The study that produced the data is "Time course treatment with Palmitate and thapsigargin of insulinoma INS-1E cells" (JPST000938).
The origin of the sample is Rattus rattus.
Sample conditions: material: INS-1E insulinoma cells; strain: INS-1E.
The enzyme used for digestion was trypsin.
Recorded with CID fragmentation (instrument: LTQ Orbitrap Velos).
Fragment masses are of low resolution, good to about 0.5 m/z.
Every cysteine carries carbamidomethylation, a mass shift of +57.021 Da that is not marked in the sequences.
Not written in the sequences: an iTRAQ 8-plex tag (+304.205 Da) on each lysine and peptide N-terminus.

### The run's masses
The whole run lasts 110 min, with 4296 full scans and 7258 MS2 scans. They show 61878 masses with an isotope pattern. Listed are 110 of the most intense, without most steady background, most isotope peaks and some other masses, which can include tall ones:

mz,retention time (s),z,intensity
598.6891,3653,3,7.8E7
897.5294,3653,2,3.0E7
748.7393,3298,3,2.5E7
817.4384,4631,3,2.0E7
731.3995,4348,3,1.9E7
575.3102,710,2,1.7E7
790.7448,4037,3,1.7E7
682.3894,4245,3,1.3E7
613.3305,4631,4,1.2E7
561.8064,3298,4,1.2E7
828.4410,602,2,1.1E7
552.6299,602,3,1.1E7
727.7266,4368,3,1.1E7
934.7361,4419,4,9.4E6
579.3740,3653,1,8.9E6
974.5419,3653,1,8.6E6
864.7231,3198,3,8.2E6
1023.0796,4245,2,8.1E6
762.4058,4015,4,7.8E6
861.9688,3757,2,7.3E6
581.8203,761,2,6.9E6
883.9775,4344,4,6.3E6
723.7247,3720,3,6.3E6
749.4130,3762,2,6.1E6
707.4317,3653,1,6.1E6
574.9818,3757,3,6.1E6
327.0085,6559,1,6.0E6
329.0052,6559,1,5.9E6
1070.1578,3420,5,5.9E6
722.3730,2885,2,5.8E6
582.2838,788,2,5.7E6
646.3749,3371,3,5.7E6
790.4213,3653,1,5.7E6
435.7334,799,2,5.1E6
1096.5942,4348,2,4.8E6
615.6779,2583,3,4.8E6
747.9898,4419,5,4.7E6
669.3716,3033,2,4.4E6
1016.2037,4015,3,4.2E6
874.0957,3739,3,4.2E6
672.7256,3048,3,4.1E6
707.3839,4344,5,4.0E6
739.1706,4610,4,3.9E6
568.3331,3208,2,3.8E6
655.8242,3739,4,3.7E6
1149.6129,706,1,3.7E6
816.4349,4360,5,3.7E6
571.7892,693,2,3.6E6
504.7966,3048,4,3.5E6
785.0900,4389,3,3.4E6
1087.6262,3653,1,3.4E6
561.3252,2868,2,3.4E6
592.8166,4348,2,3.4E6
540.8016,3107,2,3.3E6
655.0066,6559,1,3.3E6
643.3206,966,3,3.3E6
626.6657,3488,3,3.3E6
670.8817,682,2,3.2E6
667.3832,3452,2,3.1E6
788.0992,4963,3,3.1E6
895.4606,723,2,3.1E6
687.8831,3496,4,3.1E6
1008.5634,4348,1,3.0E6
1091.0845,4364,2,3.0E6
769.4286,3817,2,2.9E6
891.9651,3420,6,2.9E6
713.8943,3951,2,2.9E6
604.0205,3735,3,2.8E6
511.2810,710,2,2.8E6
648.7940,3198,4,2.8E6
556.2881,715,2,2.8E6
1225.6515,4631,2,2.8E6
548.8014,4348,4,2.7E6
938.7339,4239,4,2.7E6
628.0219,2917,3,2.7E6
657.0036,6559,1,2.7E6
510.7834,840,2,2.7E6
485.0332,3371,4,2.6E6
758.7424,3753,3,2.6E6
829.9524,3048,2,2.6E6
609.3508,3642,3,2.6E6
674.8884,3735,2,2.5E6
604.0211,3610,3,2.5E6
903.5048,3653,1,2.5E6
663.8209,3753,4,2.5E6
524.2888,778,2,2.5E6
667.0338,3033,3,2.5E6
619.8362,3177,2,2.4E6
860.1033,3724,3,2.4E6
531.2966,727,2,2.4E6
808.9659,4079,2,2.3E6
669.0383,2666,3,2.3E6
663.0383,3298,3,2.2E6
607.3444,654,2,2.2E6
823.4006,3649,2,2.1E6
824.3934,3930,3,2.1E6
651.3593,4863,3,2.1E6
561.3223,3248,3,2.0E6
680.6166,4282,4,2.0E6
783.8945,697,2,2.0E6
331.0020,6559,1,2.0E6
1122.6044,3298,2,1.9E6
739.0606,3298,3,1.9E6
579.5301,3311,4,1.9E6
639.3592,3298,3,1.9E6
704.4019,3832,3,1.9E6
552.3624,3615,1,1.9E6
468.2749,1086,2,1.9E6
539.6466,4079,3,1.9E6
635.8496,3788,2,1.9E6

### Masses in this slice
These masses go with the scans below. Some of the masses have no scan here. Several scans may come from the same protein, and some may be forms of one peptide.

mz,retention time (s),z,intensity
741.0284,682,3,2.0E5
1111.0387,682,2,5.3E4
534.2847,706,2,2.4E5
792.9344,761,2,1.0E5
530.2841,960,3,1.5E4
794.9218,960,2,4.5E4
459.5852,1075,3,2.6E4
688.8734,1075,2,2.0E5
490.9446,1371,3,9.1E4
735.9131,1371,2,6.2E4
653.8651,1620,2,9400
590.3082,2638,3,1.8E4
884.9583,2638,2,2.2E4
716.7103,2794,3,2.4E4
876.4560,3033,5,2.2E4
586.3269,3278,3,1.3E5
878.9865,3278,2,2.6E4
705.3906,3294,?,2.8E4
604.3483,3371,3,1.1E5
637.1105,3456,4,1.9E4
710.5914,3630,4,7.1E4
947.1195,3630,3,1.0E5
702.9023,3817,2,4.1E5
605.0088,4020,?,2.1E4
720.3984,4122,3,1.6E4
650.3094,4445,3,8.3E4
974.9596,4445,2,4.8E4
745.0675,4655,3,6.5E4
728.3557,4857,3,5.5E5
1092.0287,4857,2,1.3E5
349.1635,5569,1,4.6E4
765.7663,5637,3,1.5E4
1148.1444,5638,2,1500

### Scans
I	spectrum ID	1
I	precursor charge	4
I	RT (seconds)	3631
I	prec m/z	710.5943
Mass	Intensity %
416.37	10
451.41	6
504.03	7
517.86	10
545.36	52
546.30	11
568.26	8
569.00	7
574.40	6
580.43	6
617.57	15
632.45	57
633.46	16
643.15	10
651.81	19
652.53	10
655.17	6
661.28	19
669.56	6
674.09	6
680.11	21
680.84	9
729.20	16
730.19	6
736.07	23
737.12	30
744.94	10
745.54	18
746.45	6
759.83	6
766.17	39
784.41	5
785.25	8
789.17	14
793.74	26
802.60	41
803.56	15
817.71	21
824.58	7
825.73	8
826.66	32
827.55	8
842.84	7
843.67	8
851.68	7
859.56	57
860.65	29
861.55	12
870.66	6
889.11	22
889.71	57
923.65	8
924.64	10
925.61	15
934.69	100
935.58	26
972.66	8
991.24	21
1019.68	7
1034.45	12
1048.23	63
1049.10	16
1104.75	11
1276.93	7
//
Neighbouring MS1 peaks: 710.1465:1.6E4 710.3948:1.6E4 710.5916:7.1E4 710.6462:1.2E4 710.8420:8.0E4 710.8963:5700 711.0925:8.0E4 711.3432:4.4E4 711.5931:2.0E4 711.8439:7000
Fragment matches: [(416.37, "y3"), (545.36, "y4"), (632.45, "y5"), (745.54, "y6"), (802.60, "y7"), (859.56, "y8"), (972.66, "y9"), (1034.45, "b6"), (517.86, "b6^2"), (651.81, "b9^2"), (744.94, "b11^2"), (934.69, "b14^2"), (991.24, "b15^2"), (1019.68, "b16^2"), (1048.23, "b17^2"), (1104.75, "b18^2"), (1276.93, "b21^2"), (736.07, "b11-H2O^2"), (925.61, "b14-H2O^2"), (817.71, "y15-H2O^2 or b12-H2O^2"), (826.66, "y15^2 or b12^2"), (546.30, "y4+i"), (633.46, "y5+i"), (746.45, "y6+i"), (803.56, "y7+i"), (860.65, "y8+i")]
Proposed peptides:
#1 NM[Oxidation]SHEDPGNVSYSEIGGLSEQIR (80%)
#2 NMSHEDP[Oxidation]GNVSYSEIGGLSEQIR (10%)
#3 NMSH[Oxidation]EDPGNVSYSEIGGLSEQIR (5%)
Too few site-determining ions to place the modification firmly.
Protein: 26S proteasome regulatory subunit 10B (Psmc6, A6KDZ6, Rattus norvegicus)

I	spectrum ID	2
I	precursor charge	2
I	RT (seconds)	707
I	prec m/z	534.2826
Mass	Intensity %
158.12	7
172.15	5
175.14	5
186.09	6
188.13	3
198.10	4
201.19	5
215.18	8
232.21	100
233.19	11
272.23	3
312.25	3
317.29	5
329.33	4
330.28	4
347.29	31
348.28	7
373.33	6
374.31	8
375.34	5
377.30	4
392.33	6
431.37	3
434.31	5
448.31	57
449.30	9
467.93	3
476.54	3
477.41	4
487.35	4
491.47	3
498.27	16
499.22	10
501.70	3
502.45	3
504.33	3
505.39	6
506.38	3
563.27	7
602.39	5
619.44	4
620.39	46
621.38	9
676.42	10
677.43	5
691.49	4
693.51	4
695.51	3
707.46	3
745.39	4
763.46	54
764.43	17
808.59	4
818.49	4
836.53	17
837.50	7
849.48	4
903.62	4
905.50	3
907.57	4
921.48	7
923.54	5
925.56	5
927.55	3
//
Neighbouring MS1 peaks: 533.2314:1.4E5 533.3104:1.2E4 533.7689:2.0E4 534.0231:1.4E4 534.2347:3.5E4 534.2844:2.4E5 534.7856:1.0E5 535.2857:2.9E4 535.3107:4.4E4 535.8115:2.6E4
Fragment matches: [(175.14, "y1"), (232.21, "y2"), (448.31, "y4"), (563.27, "y5"), (676.42, "y6"), (392.33, "b1"), (505.39, "b2"), (620.39, "b3"), (707.46, "b4"), (836.53, "b5"), (158.12, "y1-NH3"), (215.18, "y2-NH3"), (487.35, "b2-H2O"), (602.39, "b3-H2O"), (818.49, "b5-H2O"), (477.41, "a2"), (449.30, "y4+i"), (621.38, "b3+i"), (677.43, "y6+i"), (837.50, "b5+i")]
Proposed peptides:
#1 SIDSEGR (80%)
#2 SLDSEGR (10%)
These differ only by I and L, which have the same mass.
Protein: Ankyrin repeat domain containing 50 (Ankrd50, F1LWB9, Rattus norvegicus)

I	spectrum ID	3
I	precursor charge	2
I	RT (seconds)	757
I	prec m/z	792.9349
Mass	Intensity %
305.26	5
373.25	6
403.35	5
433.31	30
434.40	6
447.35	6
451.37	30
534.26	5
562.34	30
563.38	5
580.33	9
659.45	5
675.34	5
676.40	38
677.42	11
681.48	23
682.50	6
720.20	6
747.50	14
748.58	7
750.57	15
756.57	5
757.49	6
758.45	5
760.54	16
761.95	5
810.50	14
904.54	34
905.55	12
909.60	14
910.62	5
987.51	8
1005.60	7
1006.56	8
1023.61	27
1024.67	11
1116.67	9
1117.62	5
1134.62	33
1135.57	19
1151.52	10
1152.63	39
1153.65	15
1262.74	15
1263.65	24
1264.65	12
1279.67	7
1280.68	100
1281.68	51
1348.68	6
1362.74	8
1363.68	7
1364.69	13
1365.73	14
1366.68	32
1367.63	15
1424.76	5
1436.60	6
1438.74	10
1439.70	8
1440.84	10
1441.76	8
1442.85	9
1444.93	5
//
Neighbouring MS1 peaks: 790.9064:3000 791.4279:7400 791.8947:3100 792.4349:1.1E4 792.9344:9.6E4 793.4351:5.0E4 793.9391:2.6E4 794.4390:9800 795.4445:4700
Fragment matches: [(451.37, "y1"), (580.33, "y2"), (681.48, "y3"), (810.50, "y4"), (909.60, "y5"), (1023.61, "y6"), (1152.63, "y7"), (433.31, "b1"), (562.34, "b2"), (676.40, "b3"), (904.54, "b5"), (1134.62, "b7"), (1006.56, "y6-NH3"), (659.45, "b3-NH3"), (757.49, "b4-H2O"), (987.51, "b6-H2O"), (1116.67, "b7-H2O"), (534.26, "a2"), (747.50, "a4"), (677.42, "b3+i"), (682.50, "y3+i"), (905.55, "b5+i"), (910.62, "y5+i"), (1024.67, "y6+i"), (1135.57, "b7+i"), (1153.65, "y7+i")]
Proposed peptides:
#1 QENVETEK (99%)
Protein: Kinesin heavy chain isoform 5C (Kif5c, P56536, Rattus norvegicus)

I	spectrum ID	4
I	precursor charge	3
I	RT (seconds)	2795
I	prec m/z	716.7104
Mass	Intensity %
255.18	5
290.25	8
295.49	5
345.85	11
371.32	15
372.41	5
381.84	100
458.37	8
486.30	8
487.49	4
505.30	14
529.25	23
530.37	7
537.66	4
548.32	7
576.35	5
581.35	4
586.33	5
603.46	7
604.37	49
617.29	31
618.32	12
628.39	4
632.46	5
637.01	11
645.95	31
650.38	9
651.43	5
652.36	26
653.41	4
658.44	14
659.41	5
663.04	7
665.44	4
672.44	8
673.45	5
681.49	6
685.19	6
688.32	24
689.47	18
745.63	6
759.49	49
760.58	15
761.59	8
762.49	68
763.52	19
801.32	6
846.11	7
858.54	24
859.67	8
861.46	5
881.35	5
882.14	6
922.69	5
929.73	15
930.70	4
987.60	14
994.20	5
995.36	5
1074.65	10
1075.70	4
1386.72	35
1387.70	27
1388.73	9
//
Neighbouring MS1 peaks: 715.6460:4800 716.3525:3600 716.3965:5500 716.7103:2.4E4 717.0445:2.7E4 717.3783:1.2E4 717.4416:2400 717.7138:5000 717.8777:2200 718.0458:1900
Fragment matches: [(458.37, "y4"), (658.44, "y6"), (759.49, "y7"), (858.54, "y8"), (987.60, "y9"), (617.29, "y12^2"), (1386.72, "y14"), (762.49, "b4"), (381.84, "b4^2"), (581.35, "b9^2"), (846.11, "b14^2"), (637.01, "b10-H2O^2 or y13-NH3^2"), (1074.65, "y10 or b8"), (659.41, "y6+i"), (760.58, "y7+i"), (763.52, "b4+i"), (859.67, "y8+i"), (1387.70, "y14+i")]
Proposed peptides:
#1 REGDPGGTSEVTEAALVR (99%)
Protein: Tubulin gamma complex component 3 (Tubgcp3, A0A8I6GLP6, Rattus norvegicus)

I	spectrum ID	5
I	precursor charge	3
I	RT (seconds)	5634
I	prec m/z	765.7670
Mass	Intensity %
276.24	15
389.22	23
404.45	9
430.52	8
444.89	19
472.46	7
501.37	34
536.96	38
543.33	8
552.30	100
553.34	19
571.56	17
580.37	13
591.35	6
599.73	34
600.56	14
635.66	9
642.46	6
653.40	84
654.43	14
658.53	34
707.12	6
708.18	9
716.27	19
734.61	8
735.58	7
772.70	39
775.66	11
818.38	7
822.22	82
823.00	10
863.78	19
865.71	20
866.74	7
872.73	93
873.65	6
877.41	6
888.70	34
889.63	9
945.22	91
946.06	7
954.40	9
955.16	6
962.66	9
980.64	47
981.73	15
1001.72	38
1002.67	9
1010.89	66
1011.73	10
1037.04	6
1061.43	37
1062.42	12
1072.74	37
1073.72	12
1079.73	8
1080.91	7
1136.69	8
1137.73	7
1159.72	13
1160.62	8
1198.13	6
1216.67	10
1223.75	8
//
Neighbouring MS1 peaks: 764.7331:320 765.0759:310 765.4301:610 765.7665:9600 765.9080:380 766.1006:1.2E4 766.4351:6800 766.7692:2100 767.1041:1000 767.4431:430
Fragment matches: [(276.24, "y2"), (389.22, "y3"), (552.30, "y4"), (653.40, "y5"), (865.71, "y7"), (980.64, "y8"), (1079.73, "y9"), (1136.69, "y10"), (1223.75, "y11"), (818.38, "y15^2"), (404.45, "b1"), (775.66, "b4"), (888.70, "b5"), (444.89, "b5^2"), (1001.72, "b6"), (1072.74, "b7"), (1159.72, "b8"), (1216.67, "b9"), (658.53, "b10^2"), (716.27, "b11^2"), (772.70, "b12^2"), (822.22, "b13^2"), (872.73, "b14^2"), (954.40, "b15^2"), (1010.89, "b16^2"), (1061.43, "b17^2"), (734.61, "y6-H2O"), (962.66, "y8-H2O"), (707.12, "b11-H2O^2"), (863.78, "b14-H2O^2"), (945.22, "b15-H2O^2"), (553.34, "y4+i"), (654.43, "y5+i"), (866.74, "y7+i"), (889.63, "b5+i"), (981.73, "y8+i"), (1002.67, "b6+i"), (1073.72, "b7+i"), (1080.91, "y9+i"), (1137.73, "y10+i"), (1160.62, "b8+i")]
Proposed peptides:
#1 VQENLLASGVDLVTYITR (99%)
Protein: V-type proton ATPase subunit C 1 (Atp6v1c1, Q5FVI6, Rattus norvegicus)

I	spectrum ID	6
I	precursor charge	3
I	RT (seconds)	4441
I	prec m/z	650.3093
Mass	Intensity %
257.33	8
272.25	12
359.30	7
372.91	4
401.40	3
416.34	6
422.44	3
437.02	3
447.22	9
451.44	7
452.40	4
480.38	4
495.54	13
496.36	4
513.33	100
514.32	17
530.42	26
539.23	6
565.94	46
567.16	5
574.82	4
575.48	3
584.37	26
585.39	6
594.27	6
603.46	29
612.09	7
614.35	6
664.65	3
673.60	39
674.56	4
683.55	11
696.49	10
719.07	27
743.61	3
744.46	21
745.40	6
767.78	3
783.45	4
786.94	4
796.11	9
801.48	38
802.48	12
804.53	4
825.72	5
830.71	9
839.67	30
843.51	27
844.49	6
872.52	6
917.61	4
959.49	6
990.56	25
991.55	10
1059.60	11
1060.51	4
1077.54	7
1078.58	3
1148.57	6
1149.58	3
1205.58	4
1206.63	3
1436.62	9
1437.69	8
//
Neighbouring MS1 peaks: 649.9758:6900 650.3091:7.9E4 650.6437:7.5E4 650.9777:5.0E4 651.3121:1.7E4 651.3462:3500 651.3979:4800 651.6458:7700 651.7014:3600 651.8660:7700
Fragment matches: [(272.25, "y2"), (359.30, "y3"), (416.34, "y4"), (513.33, "y5"), (257.33, "y5^2"), (584.37, "y6"), (744.46, "y7"), (372.91, "y7^2"), (801.48, "y8"), (401.40, "y8^2"), (872.52, "y9"), (437.02, "y9^2"), (959.49, "y10"), (480.38, "y10^2"), (452.40, "b1"), (696.49, "b3"), (843.51, "b4"), (990.56, "b5"), (1077.54, "b6"), (1148.57, "b7"), (574.82, "b7^2"), (1205.58, "b8"), (603.46, "b8^2"), (683.55, "b9^2"), (1436.62, "b10"), (719.07, "b10^2"), (796.11, "b12^2"), (839.67, "b13^2"), (783.45, "y8-H2O"), (1059.60, "b6-H2O"), (565.94, "b7-H2O^2"), (786.94, "b12-H2O^2"), (830.71, "b13-H2O^2"), (514.32, "y5+i"), (585.39, "y6+i"), (745.40, "y7+i"), (802.48, "y8+i"), (844.49, "b4+i"), (991.55, "b5+i"), (1060.51, "b6-H2O+i"), (1078.58, "b6+i"), (1149.58, "b7+i"), (1206.63, "b8+i"), (1437.69, "b10+i")]
Proposed peptides:
#1 FDEFFSAGCAPGSPR (99%)
Protein: Hemiferrin (LOC286987, Q64599, Rattus norvegicus)

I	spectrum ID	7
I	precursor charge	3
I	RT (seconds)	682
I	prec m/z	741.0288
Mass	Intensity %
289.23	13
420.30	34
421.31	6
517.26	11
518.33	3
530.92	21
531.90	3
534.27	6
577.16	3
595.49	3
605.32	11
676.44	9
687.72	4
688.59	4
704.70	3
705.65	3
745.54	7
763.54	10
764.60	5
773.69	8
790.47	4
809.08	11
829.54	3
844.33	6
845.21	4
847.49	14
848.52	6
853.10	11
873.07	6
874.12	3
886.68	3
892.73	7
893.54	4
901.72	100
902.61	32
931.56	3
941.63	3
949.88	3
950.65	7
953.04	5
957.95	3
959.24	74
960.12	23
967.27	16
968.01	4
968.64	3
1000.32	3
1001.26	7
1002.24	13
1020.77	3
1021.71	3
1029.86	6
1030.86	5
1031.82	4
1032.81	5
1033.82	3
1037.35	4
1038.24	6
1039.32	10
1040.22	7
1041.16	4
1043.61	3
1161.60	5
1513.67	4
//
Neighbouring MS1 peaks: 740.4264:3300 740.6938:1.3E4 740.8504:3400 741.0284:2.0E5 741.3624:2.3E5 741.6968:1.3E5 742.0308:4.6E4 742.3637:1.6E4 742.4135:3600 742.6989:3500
Fragment matches: [(289.23, "y3"), (517.26, "y5"), (790.47, "y8"), (847.49, "y9"), (530.92, "y11^2"), (773.69, "y16^2"), (809.08, "y17^2"), (873.07, "y19^2"), (901.72, "y20^2"), (420.30, "b1"), (534.27, "b3"), (605.32, "b4"), (676.44, "b5"), (763.54, "b6"), (931.56, "b8"), (1161.60, "b10"), (853.10, "b16^2"), (967.27, "b18^2"), (421.31, "b1+i"), (518.33, "y5+i"), (764.60, "b6+i"), (848.52, "y9+i")]
Proposed peptides:
#1 DGGAASPATEGRGGSEVEGGR (99%)
Protein: Cytoplasmic linker associated protein 1 (Clasp1, F1LNQ9, Rattus norvegicus)

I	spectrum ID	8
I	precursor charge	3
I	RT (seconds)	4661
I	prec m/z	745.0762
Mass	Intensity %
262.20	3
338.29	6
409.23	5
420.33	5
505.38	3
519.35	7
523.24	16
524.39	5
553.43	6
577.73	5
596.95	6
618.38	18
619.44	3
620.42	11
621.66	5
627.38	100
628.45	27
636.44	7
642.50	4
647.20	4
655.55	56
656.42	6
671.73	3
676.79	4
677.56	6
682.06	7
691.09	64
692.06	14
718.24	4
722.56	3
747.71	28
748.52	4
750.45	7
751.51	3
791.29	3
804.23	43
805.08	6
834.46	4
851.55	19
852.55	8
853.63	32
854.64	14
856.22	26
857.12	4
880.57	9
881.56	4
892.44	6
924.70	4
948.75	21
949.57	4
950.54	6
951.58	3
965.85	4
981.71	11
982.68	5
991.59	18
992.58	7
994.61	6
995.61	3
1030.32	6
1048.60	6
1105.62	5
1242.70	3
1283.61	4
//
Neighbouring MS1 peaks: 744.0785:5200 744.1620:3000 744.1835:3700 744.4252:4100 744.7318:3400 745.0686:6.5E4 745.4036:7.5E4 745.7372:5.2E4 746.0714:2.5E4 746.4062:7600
Fragment matches: [(627.38, "y5"), (853.63, "y7"), (924.70, "y8"), (981.71, "y9"), (1242.70, "y12"), (420.33, "b1"), (519.35, "b2"), (618.38, "b3"), (892.44, "b5"), (991.59, "b6"), (1048.60, "b7"), (1105.62, "b8"), (655.55, "b10^2"), (691.09, "b11^2"), (747.71, "b12^2"), (804.23, "b13^2"), (722.56, "y6-H2O"), (619.44, "b3+i"), (628.45, "y5+i"), (854.64, "y7+i"), (982.68, "y9+i"), (992.58, "b6+i")]
Proposed peptides:
#1 DVVNCVGGM[Oxidation]GALLPLLER (90%)
Protein: Neurobeachin-like 2 (Nbeal2, A0A8I6A0G8, Rattus norvegicus)

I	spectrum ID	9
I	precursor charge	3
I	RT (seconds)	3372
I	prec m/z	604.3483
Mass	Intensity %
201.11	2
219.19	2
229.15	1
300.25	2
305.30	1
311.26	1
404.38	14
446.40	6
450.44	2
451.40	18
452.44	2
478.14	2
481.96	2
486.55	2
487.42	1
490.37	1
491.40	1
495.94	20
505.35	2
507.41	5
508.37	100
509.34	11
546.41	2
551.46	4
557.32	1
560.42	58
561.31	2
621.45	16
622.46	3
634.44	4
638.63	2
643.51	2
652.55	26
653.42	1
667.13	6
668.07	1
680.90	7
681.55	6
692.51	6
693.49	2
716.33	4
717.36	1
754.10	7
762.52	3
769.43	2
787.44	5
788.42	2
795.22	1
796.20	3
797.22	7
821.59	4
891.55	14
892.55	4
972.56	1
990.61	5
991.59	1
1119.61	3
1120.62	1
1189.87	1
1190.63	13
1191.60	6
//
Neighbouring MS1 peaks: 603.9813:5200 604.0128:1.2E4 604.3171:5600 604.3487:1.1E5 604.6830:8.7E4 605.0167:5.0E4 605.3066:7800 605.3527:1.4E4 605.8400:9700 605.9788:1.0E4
Fragment matches: [(451.40, "y1"), (508.37, "y2"), (621.45, "y3"), (692.51, "y4"), (821.59, "y5"), (404.38, "b1"), (505.35, "b2"), (634.44, "b3"), (762.52, "b4"), (891.55, "b5"), (446.40, "b5^2"), (990.61, "b6"), (495.94, "b6^2"), (1119.61, "b7"), (560.42, "b7^2"), (1190.63, "b8"), (652.55, "b9^2"), (680.90, "b10^2"), (551.46, "b7-H2O^2"), (643.51, "b9-H2O^2"), (452.44, "y1+i"), (509.34, "y2+i"), (622.46, "y3+i"), (693.49, "y4+i"), (892.55, "b5+i"), (991.59, "b6+i"), (1120.62, "b7+i"), (1191.60, "b8+i")]
Proposed peptides:
#1 VTEQEVEAIGK (99%)
Protein: Deoxyhypusine hydroxylase (Dohh, Q5PPJ4, Rattus norvegicus)

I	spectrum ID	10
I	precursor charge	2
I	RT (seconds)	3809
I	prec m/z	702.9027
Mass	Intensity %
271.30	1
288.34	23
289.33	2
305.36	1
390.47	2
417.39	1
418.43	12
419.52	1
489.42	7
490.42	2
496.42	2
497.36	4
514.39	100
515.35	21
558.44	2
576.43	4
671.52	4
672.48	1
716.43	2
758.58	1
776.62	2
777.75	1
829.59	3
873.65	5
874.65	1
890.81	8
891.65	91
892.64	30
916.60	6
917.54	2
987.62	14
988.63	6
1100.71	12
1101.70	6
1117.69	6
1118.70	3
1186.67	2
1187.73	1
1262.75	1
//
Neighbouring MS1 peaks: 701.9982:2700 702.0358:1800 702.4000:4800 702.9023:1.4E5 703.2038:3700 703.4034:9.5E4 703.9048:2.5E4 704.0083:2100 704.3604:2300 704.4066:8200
Fragment matches: [(288.34, "y2"), (417.39, "y3"), (514.39, "y4"), (829.59, "y7"), (916.60, "y8"), (987.62, "y9"), (418.43, "b1"), (489.42, "b2"), (576.43, "b3"), (776.62, "b5"), (891.65, "b6"), (988.63, "b7"), (1117.69, "b8"), (497.36, "y4-NH3"), (558.44, "b3-H2O"), (671.52, "b4-H2O"), (758.58, "b5-H2O"), (873.65, "b6-H2O"), (1100.71, "b8-NH3"), (419.52, "b1+i"), (490.42, "b2+i"), (515.35, "y4+i"), (672.48, "b4-H2O+i"), (777.75, "b5+i"), (874.65, "b6-H2O+i"), (892.64, "b6+i"), (917.54, "y8+i"), (1101.70, "b8-NH3+i"), (1118.70, "b8+i")]
Proposed peptides:
#1 LASLSDPELR (99%)
Protein: BRCA1 interacting helicase 1 (Ints2, A0A096MJ28, Rattus norvegicus)

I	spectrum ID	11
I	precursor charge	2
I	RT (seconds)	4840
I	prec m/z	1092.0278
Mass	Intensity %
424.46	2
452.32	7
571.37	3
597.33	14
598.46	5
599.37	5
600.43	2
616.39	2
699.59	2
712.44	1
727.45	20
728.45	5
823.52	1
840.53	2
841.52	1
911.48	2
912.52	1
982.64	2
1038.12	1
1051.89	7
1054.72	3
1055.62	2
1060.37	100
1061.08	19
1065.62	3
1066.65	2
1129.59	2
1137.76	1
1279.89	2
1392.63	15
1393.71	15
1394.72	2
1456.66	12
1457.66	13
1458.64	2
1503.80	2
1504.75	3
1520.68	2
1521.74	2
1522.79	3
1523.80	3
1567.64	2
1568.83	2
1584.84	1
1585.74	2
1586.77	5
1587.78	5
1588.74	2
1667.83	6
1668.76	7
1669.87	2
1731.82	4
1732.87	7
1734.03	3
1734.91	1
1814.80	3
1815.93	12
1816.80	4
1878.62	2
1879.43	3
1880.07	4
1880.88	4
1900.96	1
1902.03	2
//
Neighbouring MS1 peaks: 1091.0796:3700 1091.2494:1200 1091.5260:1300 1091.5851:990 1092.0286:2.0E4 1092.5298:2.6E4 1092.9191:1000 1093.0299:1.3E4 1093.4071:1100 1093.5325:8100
Fragment matches: [(597.33, "y4"), (712.44, "y5"), (840.53, "y6"), (911.48, "y7"), (1456.66, "y12"), (1731.82, "y14"), (452.32, "b1"), (599.37, "b2"), (727.45, "b3"), (1054.72, "b6"), (1586.77, "b11"), (1880.88, "b13"), (571.37, "a2"), (598.46, "y4+i"), (600.43, "b2+i"), (728.45, "b3+i"), (841.52, "y6+i"), (912.52, "y7+i"), (1055.62, "b6+i"), (1457.66, "y12+i"), (1587.78, "b11+i")]
Proposed peptides:
#1 FFQPTEM[Oxidation]AAQDFFQR (95%)
Protein: a variant or close relative of AP-2 complex subunit alpha-2 (Ap2a2, P18484, Rattus norvegicus)

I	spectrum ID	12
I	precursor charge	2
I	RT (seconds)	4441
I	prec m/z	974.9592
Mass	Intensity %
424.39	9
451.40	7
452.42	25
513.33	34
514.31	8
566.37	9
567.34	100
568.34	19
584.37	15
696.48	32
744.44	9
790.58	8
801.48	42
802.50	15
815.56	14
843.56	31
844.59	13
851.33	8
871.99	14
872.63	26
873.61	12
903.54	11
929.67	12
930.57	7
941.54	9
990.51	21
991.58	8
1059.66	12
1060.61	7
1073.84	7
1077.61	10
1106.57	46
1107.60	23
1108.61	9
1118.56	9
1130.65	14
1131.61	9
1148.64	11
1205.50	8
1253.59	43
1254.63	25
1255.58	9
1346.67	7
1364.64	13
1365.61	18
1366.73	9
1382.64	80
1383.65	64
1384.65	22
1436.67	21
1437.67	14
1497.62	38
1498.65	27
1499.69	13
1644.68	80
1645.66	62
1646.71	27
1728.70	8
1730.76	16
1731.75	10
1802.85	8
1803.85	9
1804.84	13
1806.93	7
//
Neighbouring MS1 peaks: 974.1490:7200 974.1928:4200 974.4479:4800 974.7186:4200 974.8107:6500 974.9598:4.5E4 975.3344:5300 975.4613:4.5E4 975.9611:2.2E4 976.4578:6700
The same neutral mass as scan 6, at another charge and at about the same time. The peaks in common include scan 6's b6, b7, b8, b10, y5, y6, y7 and y8.
Fragment matches: [(513.33, "y5"), (584.37, "y6"), (744.44, "y7"), (801.48, "y8"), (1106.57, "y11"), (1253.59, "y12"), (1382.64, "y13"), (1497.62, "y14"), (452.42, "b1"), (567.34, "b2"), (696.48, "b3"), (843.56, "b4"), (990.51, "b5"), (1077.61, "b6"), (1148.64, "b7"), (1205.50, "b8"), (1365.61, "b9"), (1436.67, "b10"), (566.37, "y6-H2O"), (941.54, "y10-H2O"), (1364.64, "y13-H2O"), (1059.66, "b6-H2O"), (1130.65, "b7-H2O"), (424.39, "a1"), (815.56, "a4"), (514.31, "y5+i"), (568.34, "b2+i"), (802.50, "y8+i"), (844.59, "b4+i"), (991.58, "b5+i"), (1060.61, "b6-H2O+i"), (1107.60, "y11+i"), (1131.61, "b7-H2O+i"), (1254.63, "y12+i"), (1366.73, "b9+i"), (1383.65, "y13+i"), (1437.67, "b10+i"), (1498.65, "y14+i")]
Proposed peptides:
#1 FDEFFSAGCAPGSPR (99%)
Protein: Hemiferrin (LOC286987, Q64599, Rattus norvegicus)

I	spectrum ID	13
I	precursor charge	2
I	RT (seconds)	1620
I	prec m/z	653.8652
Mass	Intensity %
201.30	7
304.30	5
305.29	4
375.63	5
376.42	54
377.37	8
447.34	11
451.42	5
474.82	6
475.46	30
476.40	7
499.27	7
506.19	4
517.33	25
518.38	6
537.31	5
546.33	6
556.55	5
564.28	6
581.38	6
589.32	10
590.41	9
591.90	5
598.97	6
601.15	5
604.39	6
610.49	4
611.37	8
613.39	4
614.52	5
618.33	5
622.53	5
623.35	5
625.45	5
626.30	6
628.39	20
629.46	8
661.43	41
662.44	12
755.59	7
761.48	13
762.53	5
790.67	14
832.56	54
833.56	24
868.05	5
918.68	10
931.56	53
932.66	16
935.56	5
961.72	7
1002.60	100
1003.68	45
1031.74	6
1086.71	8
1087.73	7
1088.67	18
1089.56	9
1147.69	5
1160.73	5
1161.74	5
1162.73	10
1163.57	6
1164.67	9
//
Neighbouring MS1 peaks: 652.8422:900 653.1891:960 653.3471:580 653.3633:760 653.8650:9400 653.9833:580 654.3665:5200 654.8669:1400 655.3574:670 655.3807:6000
Fragment matches: [(517.33, "y4"), (761.48, "y6"), (832.56, "y7"), (931.56, "y8"), (376.42, "b1"), (475.46, "b2"), (546.33, "b3"), (661.43, "b4"), (790.67, "b5"), (918.68, "b6"), (1031.74, "b7"), (628.39, "y5-H2O"), (447.34, "a2"), (377.37, "b1+i"), (476.40, "b2+i"), (518.38, "y4+i"), (662.44, "b4+i"), (833.56, "y7+i"), (932.66, "y8+i")]
Proposed peptides:
#1 AVAN[Deamidated]EQLTR (99%)
Protein: Coiled-coil-helix-coiled-coil-helix domain containing 3 (Chchd3, A0A8I6AD55, Rattus norvegicus)

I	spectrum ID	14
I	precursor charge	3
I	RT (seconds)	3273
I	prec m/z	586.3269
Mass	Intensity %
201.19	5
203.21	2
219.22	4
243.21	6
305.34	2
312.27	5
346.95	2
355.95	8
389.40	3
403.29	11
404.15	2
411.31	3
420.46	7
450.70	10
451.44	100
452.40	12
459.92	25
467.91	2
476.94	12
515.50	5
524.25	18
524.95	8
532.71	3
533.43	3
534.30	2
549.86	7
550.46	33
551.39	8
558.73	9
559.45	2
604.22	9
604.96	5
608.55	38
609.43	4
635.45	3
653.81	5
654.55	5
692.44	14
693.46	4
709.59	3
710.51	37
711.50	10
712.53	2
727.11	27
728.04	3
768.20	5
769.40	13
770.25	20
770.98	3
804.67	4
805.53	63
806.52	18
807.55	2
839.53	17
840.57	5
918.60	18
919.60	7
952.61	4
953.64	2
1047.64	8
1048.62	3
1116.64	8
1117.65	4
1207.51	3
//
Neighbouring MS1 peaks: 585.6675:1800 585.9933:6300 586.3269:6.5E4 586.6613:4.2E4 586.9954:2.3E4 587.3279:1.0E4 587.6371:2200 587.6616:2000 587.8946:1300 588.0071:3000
Fragment matches: [(451.44, "y1"), (550.46, "y2"), (710.51, "y3"), (355.95, "y3^2"), (839.53, "y4"), (952.61, "y5"), (476.94, "y5^2"), (635.45, "b3"), (692.44, "b4"), (805.53, "b5"), (403.29, "b5^2"), (918.60, "b6"), (459.92, "b6^2"), (1047.64, "b7"), (515.50, "b7-H2O^2"), (524.25, "b7^2 or y6-H2O^2"), (604.22, "b8^2 or y8-NH3^2"), (452.40, "y1+i"), (551.39, "y2+i"), (711.50, "y3+i"), (806.52, "b5+i"), (840.57, "y4+i"), (919.60, "b6+i"), (953.64, "y5+i"), (1048.62, "b7+i")]
Proposed peptides:
#1 DNTGILECVK (99%)
Protein: Mitochondrial outer membrane protein SLC25A46 (Slc25a46, Q5EB62, Rattus norvegicus)

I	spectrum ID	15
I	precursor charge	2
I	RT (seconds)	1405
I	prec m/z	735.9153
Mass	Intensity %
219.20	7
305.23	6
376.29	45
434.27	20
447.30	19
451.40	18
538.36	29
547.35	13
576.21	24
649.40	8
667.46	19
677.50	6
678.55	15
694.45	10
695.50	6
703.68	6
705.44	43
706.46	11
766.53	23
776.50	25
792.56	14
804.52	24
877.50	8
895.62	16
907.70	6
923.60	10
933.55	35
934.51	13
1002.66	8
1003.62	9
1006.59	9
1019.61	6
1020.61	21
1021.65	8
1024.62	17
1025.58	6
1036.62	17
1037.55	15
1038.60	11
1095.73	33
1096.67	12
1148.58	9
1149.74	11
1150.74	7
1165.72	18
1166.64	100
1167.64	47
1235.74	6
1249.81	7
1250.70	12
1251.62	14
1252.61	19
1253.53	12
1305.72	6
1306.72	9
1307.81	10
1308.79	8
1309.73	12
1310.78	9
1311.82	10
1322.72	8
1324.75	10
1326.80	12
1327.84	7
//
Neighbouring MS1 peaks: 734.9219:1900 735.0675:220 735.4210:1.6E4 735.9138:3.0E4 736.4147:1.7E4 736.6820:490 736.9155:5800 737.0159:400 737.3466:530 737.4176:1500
Fragment matches: [(451.40, "y1"), (538.36, "y2"), (667.46, "y3"), (766.53, "y4"), (895.62, "y5"), (1024.62, "y6"), (1095.73, "y7"), (376.29, "b1"), (447.30, "b2"), (705.44, "b4"), (804.52, "b5"), (933.55, "b6"), (1020.61, "b7"), (434.27, "y1-NH3"), (649.40, "y3-H2O"), (1006.59, "y6-H2O"), (1002.66, "b7-H2O"), (677.50, "a4"), (776.50, "a5"), (706.46, "b4+i"), (934.51, "b6+i"), (1021.65, "b7+i"), (1025.58, "y6+i"), (1096.67, "y7+i")]
Proposed peptides:
#1 AAEEVESK (99%)
Protein: Coiled-coil-helix-coiled-coil-helix domain containing 3 (Chchd3, A0A8I6AD55, Rattus norvegicus)

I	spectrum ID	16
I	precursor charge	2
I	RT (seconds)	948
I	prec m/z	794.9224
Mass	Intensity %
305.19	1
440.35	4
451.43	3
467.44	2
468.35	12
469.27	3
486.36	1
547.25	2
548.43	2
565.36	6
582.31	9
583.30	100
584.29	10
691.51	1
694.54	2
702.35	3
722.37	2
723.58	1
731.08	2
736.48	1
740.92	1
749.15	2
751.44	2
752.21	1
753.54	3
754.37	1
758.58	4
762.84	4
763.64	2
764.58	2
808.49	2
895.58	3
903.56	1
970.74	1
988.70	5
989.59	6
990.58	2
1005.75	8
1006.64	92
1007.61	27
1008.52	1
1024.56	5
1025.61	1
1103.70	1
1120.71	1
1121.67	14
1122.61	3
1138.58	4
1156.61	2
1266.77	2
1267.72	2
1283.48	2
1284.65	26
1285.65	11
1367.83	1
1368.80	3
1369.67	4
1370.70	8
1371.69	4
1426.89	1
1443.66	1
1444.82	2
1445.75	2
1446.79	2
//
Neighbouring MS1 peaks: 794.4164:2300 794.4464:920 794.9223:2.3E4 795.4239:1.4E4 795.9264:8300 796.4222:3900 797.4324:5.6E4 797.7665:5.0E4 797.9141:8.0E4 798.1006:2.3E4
Fragment matches: [(451.43, "y1"), (694.54, "y3"), (808.49, "y4"), (1006.64, "y6"), (1121.67, "y7"), (468.35, "b1"), (583.30, "b2"), (895.58, "b5"), (1024.56, "b6"), (1138.58, "b7"), (988.70, "y6-H2O"), (989.59, "y6-NH3"), (440.35, "a1"), (753.54, "a4"), (469.27, "b1+i"), (584.29, "b2+i"), (990.58, "y6-NH3+i"), (1007.61, "y6+i"), (1025.61, "b6+i"), (1122.61, "y7+i")]
Proposed peptides:
#1 YDPTNENK (99%)
Protein: Neuroendocrine convertase 1 (Pcsk1, P28840, Rattus norvegicus)

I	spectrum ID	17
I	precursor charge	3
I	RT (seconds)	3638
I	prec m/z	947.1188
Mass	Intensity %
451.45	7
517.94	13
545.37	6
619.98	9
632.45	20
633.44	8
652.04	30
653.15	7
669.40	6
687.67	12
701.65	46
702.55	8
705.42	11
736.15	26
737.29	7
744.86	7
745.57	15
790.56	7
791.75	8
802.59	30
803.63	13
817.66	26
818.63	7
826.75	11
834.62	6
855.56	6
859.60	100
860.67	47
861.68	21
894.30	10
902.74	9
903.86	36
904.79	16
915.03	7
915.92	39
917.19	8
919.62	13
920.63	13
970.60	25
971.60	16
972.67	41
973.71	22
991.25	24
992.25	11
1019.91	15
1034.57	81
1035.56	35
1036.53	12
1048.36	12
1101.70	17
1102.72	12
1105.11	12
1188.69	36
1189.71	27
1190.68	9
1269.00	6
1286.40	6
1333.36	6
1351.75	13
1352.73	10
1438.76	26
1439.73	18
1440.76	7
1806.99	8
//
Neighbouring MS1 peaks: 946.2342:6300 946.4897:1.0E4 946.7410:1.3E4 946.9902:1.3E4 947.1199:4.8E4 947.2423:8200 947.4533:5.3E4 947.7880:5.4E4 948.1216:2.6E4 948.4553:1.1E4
Fragment matches: [(545.37, "y4"), (632.45, "y5"), (745.57, "y6"), (802.59, "y7"), (859.60, "y8"), (972.67, "y9"), (1101.70, "y10"), (1188.69, "y11"), (1351.75, "y12"), (1438.76, "y13"), (903.86, "y17^2"), (790.56, "b4"), (919.62, "b5"), (1034.57, "b6"), (517.94, "b6^2"), (652.04, "b9^2"), (701.65, "b10^2"), (744.86, "b11^2"), (991.25, "b15^2"), (1019.91, "b16^2"), (1048.36, "b17^2"), (1333.36, "b22^2"), (736.15, "b11-H2O^2"), (817.66, "b12-H2O^2 or y15-H2O^2"), (826.75, "y15^2 or b12^2"), (633.44, "y5+i"), (803.63, "y7+i"), (860.67, "y8+i"), (973.71, "y9+i"), (1035.56, "b6+i"), (1102.72, "y10+i"), (1189.71, "y11+i"), (1352.73, "y12+i"), (1439.73, "y13+i")]
Proposed peptides:
#1 NM[Oxidation]SHEDPGNVSYSEIGGLSEQIR (90%)
#2 NMSH[Oxidation]EDPGNVSYSEIGGLSEQIR (5%)
Too few site-determining ions to place the modification firmly.
Protein: 26S proteasome regulatory subunit 10B (Psmc6, A6KDZ6, Rattus norvegicus)

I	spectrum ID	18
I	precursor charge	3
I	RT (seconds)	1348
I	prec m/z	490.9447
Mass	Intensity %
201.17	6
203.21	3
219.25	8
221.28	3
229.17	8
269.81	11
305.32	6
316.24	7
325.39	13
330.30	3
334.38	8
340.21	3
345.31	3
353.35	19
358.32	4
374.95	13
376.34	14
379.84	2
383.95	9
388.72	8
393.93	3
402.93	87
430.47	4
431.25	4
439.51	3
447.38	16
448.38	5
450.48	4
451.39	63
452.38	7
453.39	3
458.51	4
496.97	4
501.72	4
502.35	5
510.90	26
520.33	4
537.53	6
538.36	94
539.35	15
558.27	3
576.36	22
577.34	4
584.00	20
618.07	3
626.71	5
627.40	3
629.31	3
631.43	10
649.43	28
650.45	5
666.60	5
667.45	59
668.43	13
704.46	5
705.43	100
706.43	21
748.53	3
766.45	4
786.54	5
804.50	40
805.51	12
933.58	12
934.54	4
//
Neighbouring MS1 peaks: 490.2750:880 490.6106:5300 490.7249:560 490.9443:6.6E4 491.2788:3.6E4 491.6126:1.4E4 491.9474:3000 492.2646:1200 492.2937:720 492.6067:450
The same neutral mass as scan 15, at another charge. Recurring here: that scan's b2, b4, b5, b6, y1, y2, y3 and y4.
Fragment matches: [(451.39, "y1"), (538.36, "y2"), (269.81, "y2^2"), (667.45, "y3"), (334.38, "y3^2"), (766.45, "y4"), (383.95, "y4^2"), (376.34, "b1"), (447.38, "b2"), (576.36, "b3"), (705.43, "b4"), (353.35, "b4^2"), (804.50, "b5"), (402.93, "b5^2"), (933.58, "b6"), (510.90, "b7^2"), (649.43, "y3-H2O"), (748.53, "y4-H2O"), (374.95, "y4-H2O^2"), (452.38, "y1+i"), (539.35, "y2+i"), (577.34, "b3+i"), (668.43, "y3+i"), (706.43, "b4+i"), (805.51, "b5+i"), (934.54, "b6+i")]
Proposed peptides:
#1 AAEEVESK (99%)
Protein: Coiled-coil-helix-coiled-coil-helix domain containing 3 (Chchd3, A0A8I6AD55, Rattus norvegicus)

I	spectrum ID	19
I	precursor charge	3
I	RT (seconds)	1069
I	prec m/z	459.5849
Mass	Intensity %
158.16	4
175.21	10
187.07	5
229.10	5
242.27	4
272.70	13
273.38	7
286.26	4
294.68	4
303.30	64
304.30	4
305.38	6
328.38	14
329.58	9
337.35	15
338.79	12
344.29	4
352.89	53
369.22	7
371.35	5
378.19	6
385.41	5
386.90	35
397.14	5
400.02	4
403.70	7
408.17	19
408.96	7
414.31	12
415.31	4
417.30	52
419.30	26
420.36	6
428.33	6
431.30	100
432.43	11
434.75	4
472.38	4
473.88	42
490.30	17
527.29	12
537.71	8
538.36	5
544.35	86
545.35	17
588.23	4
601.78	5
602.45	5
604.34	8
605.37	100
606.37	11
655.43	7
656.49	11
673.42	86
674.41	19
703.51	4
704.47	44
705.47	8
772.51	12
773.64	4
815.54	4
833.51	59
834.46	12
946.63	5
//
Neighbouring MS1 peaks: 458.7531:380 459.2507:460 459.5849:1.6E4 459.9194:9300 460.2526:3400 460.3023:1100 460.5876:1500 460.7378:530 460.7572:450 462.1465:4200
Fragment matches: [(175.21, "y1"), (303.30, "y2"), (431.30, "y3"), (544.35, "y4"), (272.70, "y4^2"), (673.42, "y5"), (337.35, "y5^2"), (772.51, "y6"), (386.90, "y6^2"), (419.30, "b1"), (490.30, "b2"), (605.37, "b3"), (704.47, "b4"), (352.89, "b4^2"), (833.51, "b5"), (417.30, "b5^2"), (946.63, "b6"), (473.88, "b6^2"), (537.71, "b7^2"), (158.16, "y1-NH3"), (286.26, "y2-NH3"), (414.31, "y3-NH3"), (655.43, "y5-H2O"), (328.38, "y5-H2O^2"), (472.38, "b2-H2O"), (408.17, "b5-H2O^2"), (415.31, "y3-NH3+i"), (420.36, "b1+i"), (432.43, "y3+i"), (545.35, "y4+i"), (606.37, "b3+i"), (674.41, "y5+i"), (705.47, "b4+i"), (773.64, "y6+i"), (834.46, "b5+i")]
Proposed peptides:
#1 NADVELQQR (99%)
Protein: AP-2 complex subunit alpha-2 (Ap2a2, P18484, Rattus norvegicus)

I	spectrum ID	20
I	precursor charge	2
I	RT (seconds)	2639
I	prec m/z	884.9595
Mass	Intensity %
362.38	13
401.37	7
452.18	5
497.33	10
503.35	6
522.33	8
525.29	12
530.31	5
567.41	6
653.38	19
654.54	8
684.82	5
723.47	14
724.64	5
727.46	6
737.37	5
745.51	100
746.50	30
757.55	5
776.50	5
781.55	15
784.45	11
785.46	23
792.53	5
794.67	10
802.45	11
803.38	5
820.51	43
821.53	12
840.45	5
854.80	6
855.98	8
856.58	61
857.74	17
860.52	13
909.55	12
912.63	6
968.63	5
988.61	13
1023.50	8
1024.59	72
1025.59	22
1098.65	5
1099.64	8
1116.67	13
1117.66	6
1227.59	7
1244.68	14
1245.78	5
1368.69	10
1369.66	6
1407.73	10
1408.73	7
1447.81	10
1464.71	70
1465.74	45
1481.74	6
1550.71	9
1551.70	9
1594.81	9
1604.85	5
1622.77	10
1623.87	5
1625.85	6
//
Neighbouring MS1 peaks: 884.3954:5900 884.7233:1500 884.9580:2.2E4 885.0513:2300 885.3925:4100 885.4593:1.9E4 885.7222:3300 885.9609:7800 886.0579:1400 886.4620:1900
Fragment matches: [(401.37, "y3"), (530.31, "y4"), (745.51, "y6"), (860.52, "y7"), (988.61, "y8"), (1116.67, "y9"), (1244.68, "y10"), (1407.73, "y11"), (362.38, "b1"), (525.29, "b2"), (653.38, "b3"), (781.55, "b4"), (909.55, "b5"), (1024.59, "b6"), (1368.69, "b9"), (1481.74, "b10"), (1594.81, "b11"), (727.46, "y6-H2O"), (1098.65, "y9-H2O"), (1099.64, "y9-NH3"), (1227.59, "y10-NH3"), (1464.71, "b10-NH3"), (497.33, "a2"), (654.54, "b3+i"), (746.50, "y6+i"), (1025.59, "b6+i"), (1117.66, "y9+i"), (1245.78, "y10+i"), (1369.66, "b9+i"), (1408.73, "y11+i"), (1465.74, "b10-NH3+i")]
Proposed peptides:
#1 GYQQQDSQELLR (99%)
Protein: Ubiquitin carboxyl-terminal hydrolase 16 (Usp16, Q2KJ09, Rattus norvegicus)

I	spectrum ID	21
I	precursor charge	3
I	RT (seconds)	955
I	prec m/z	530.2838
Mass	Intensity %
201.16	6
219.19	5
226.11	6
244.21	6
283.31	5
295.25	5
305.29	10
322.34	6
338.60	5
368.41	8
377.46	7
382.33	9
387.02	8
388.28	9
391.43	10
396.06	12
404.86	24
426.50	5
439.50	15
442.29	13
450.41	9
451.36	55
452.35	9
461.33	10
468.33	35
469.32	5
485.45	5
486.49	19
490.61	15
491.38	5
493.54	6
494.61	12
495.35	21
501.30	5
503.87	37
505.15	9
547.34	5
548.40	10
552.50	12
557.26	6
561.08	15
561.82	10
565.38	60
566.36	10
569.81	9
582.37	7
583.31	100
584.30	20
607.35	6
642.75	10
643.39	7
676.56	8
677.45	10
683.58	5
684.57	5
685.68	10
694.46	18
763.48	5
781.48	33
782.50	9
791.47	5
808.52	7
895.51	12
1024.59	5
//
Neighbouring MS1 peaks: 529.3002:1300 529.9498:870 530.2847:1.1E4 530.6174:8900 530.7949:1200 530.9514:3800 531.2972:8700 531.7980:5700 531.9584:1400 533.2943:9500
Same neutral mass as scan 16, at another charge and at about the same time. Shared peaks include scan 16's b1, b2, b5, b6, y1, y3 and y4.
Fragment matches: [(451.36, "y1"), (565.38, "y2"), (694.46, "y3"), (808.52, "y4"), (404.86, "y4^2"), (503.87, "y6^2"), (468.33, "b1"), (583.31, "b2"), (781.48, "b4"), (391.43, "b4^2"), (895.51, "b5"), (1024.59, "b6"), (569.81, "b7^2"), (547.34, "y2-H2O"), (548.40, "y2-NH3"), (677.45, "y3-NH3"), (791.47, "y4-NH3"), (552.50, "y7-H2O^2"), (763.48, "b4-H2O"), (382.33, "b4-H2O^2"), (439.50, "b5-H2O^2"), (452.35, "y1+i"), (469.32, "b1+i"), (566.36, "y2+i"), (584.30, "b2+i"), (782.50, "b4+i")]
Proposed peptides:
#1 YDPTNENK (99%)
Protein: Neuroendocrine convertase 1 (Pcsk1, P28840, Rattus norvegicus)

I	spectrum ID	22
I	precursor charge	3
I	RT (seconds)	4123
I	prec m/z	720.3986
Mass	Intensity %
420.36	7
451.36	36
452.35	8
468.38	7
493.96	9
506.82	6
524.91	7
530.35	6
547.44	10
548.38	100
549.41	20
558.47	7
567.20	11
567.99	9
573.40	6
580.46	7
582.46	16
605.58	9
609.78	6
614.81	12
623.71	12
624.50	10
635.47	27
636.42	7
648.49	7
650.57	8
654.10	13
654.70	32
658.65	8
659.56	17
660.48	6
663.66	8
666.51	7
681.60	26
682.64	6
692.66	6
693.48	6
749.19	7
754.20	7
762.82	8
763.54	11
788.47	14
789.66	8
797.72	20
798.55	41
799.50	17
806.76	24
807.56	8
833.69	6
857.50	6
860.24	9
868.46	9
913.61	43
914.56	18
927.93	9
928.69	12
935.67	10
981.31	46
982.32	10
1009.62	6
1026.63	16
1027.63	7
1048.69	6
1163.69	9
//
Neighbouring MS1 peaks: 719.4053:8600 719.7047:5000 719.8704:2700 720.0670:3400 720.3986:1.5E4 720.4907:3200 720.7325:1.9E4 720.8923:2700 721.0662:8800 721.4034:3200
Fragment matches: [(913.61, "y7"), (547.44, "b2"), (573.40, "b7^2"), (648.49, "a3"), (914.56, "y7+i")]
Proposed peptides:
#1 ELEISLRTNHIGW[Dioxidation]VR (50%)
#2 MHPPASLVSWNSPK (10%)
The fragments do not clearly separate these candidates.
Protein: Formin-like 3 (Fmnl3, A0A8I6A3S6, Rattus norvegicus), if the peptide is right

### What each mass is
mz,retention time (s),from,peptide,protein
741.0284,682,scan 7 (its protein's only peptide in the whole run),DGGAASPATEGRGGSEVEGGR,Clasp1 (rests on one peptide)
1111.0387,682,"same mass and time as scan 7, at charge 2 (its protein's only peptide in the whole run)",DGGAASPATEGRGGSEVEGGR,Clasp1 (rests on one peptide)
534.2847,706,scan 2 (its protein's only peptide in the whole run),SIDSEGR (I or L uncertain),Ankrd50 (rests on one peptide)
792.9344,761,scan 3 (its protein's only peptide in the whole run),QENVETEK,Kif5c (rests on one peptide)
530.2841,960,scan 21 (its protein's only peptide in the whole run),YDPTNENK,Pcsk1 (rests on one peptide)
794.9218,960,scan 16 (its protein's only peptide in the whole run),YDPTNENK,Pcsk1 (rests on one peptide)
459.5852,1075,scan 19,NADVELQQR,Ap2a2
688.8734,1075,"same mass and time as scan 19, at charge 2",NADVELQQR,Ap2a2
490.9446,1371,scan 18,AAEEVESK,Chchd3
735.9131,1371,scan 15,AAEEVESK,Chchd3
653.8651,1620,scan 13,AVAN[Deamidated]EQLTR,Chchd3
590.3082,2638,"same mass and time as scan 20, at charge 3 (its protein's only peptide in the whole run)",GYQQQDSQELLR,Usp16 (rests on one peptide)
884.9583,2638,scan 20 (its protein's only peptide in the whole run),GYQQQDSQELLR,Usp16 (rests on one peptide)
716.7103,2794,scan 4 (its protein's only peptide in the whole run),REGDPGGTSEVTEAALVR,Tubgcp3 (rests on one peptide)
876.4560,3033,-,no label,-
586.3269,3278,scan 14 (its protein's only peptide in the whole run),DNTGILECVK,Slc25a46 (rests on one peptide)
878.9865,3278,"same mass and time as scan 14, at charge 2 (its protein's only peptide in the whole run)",DNTGILECVK,Slc25a46 (rests on one peptide)
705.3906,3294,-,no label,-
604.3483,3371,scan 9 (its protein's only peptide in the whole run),VTEQEVEAIGK,Dohh (rests on one peptide)
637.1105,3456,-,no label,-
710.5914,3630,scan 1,NM[Oxidation]SHEDPGNVSYSEIGGLSEQIR (site uncertain),Psmc6
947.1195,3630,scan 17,NM[Oxidation]SHEDPGNVSYSEIGGLSEQIR (site uncertain),Psmc6
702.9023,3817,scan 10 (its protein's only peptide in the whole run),LASLSDPELR,Ints2 (rests on one peptide)
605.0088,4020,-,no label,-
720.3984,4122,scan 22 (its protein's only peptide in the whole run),ELEISLRTNHIGW[Dioxidation]VR (only a guess),"Fmnl3, if the peptide is right (rests on one peptide)"
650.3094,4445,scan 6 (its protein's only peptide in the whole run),FDEFFSAGCAPGSPR,Hemiferrin (Q64599) (rests on one peptide)
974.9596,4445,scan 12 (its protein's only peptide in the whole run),FDEFFSAGCAPGSPR,Hemiferrin (Q64599) (rests on one peptide)
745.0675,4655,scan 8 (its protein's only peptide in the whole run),DVVNCVGGM[Oxidation]GALLPLLER,Nbeal2 (rests on one peptide)
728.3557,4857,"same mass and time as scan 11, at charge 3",FFQPTEM[Oxidation]AAQDFFQR,a variant or close relative of Ap2a2
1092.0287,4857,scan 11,FFQPTEM[Oxidation]AAQDFFQR,a variant or close relative of Ap2a2
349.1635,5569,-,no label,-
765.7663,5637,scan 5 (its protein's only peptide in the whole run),VQENLLASGVDLVTYITR,Atp6v1c1 (rests on one peptide)
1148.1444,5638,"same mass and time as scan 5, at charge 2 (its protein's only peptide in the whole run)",VQENLLASGVDLVTYITR,Atp6v1c1 (rests on one peptide)

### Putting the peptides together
- Scans 11 and 19: 2 peptides of AP-2 complex subunit alpha-2 (Ap2a2, P18484, Rattus norvegicus) or of its close relatives.
- Scans 13, 15 and 18: 2 peptides of Coiled-coil-helix-coiled-coil-helix domain containing 3 (Chchd3, A0A8I6AD55, Rattus norvegicus). These scans cover residues 96-104 and 171-178 of its 232 residues.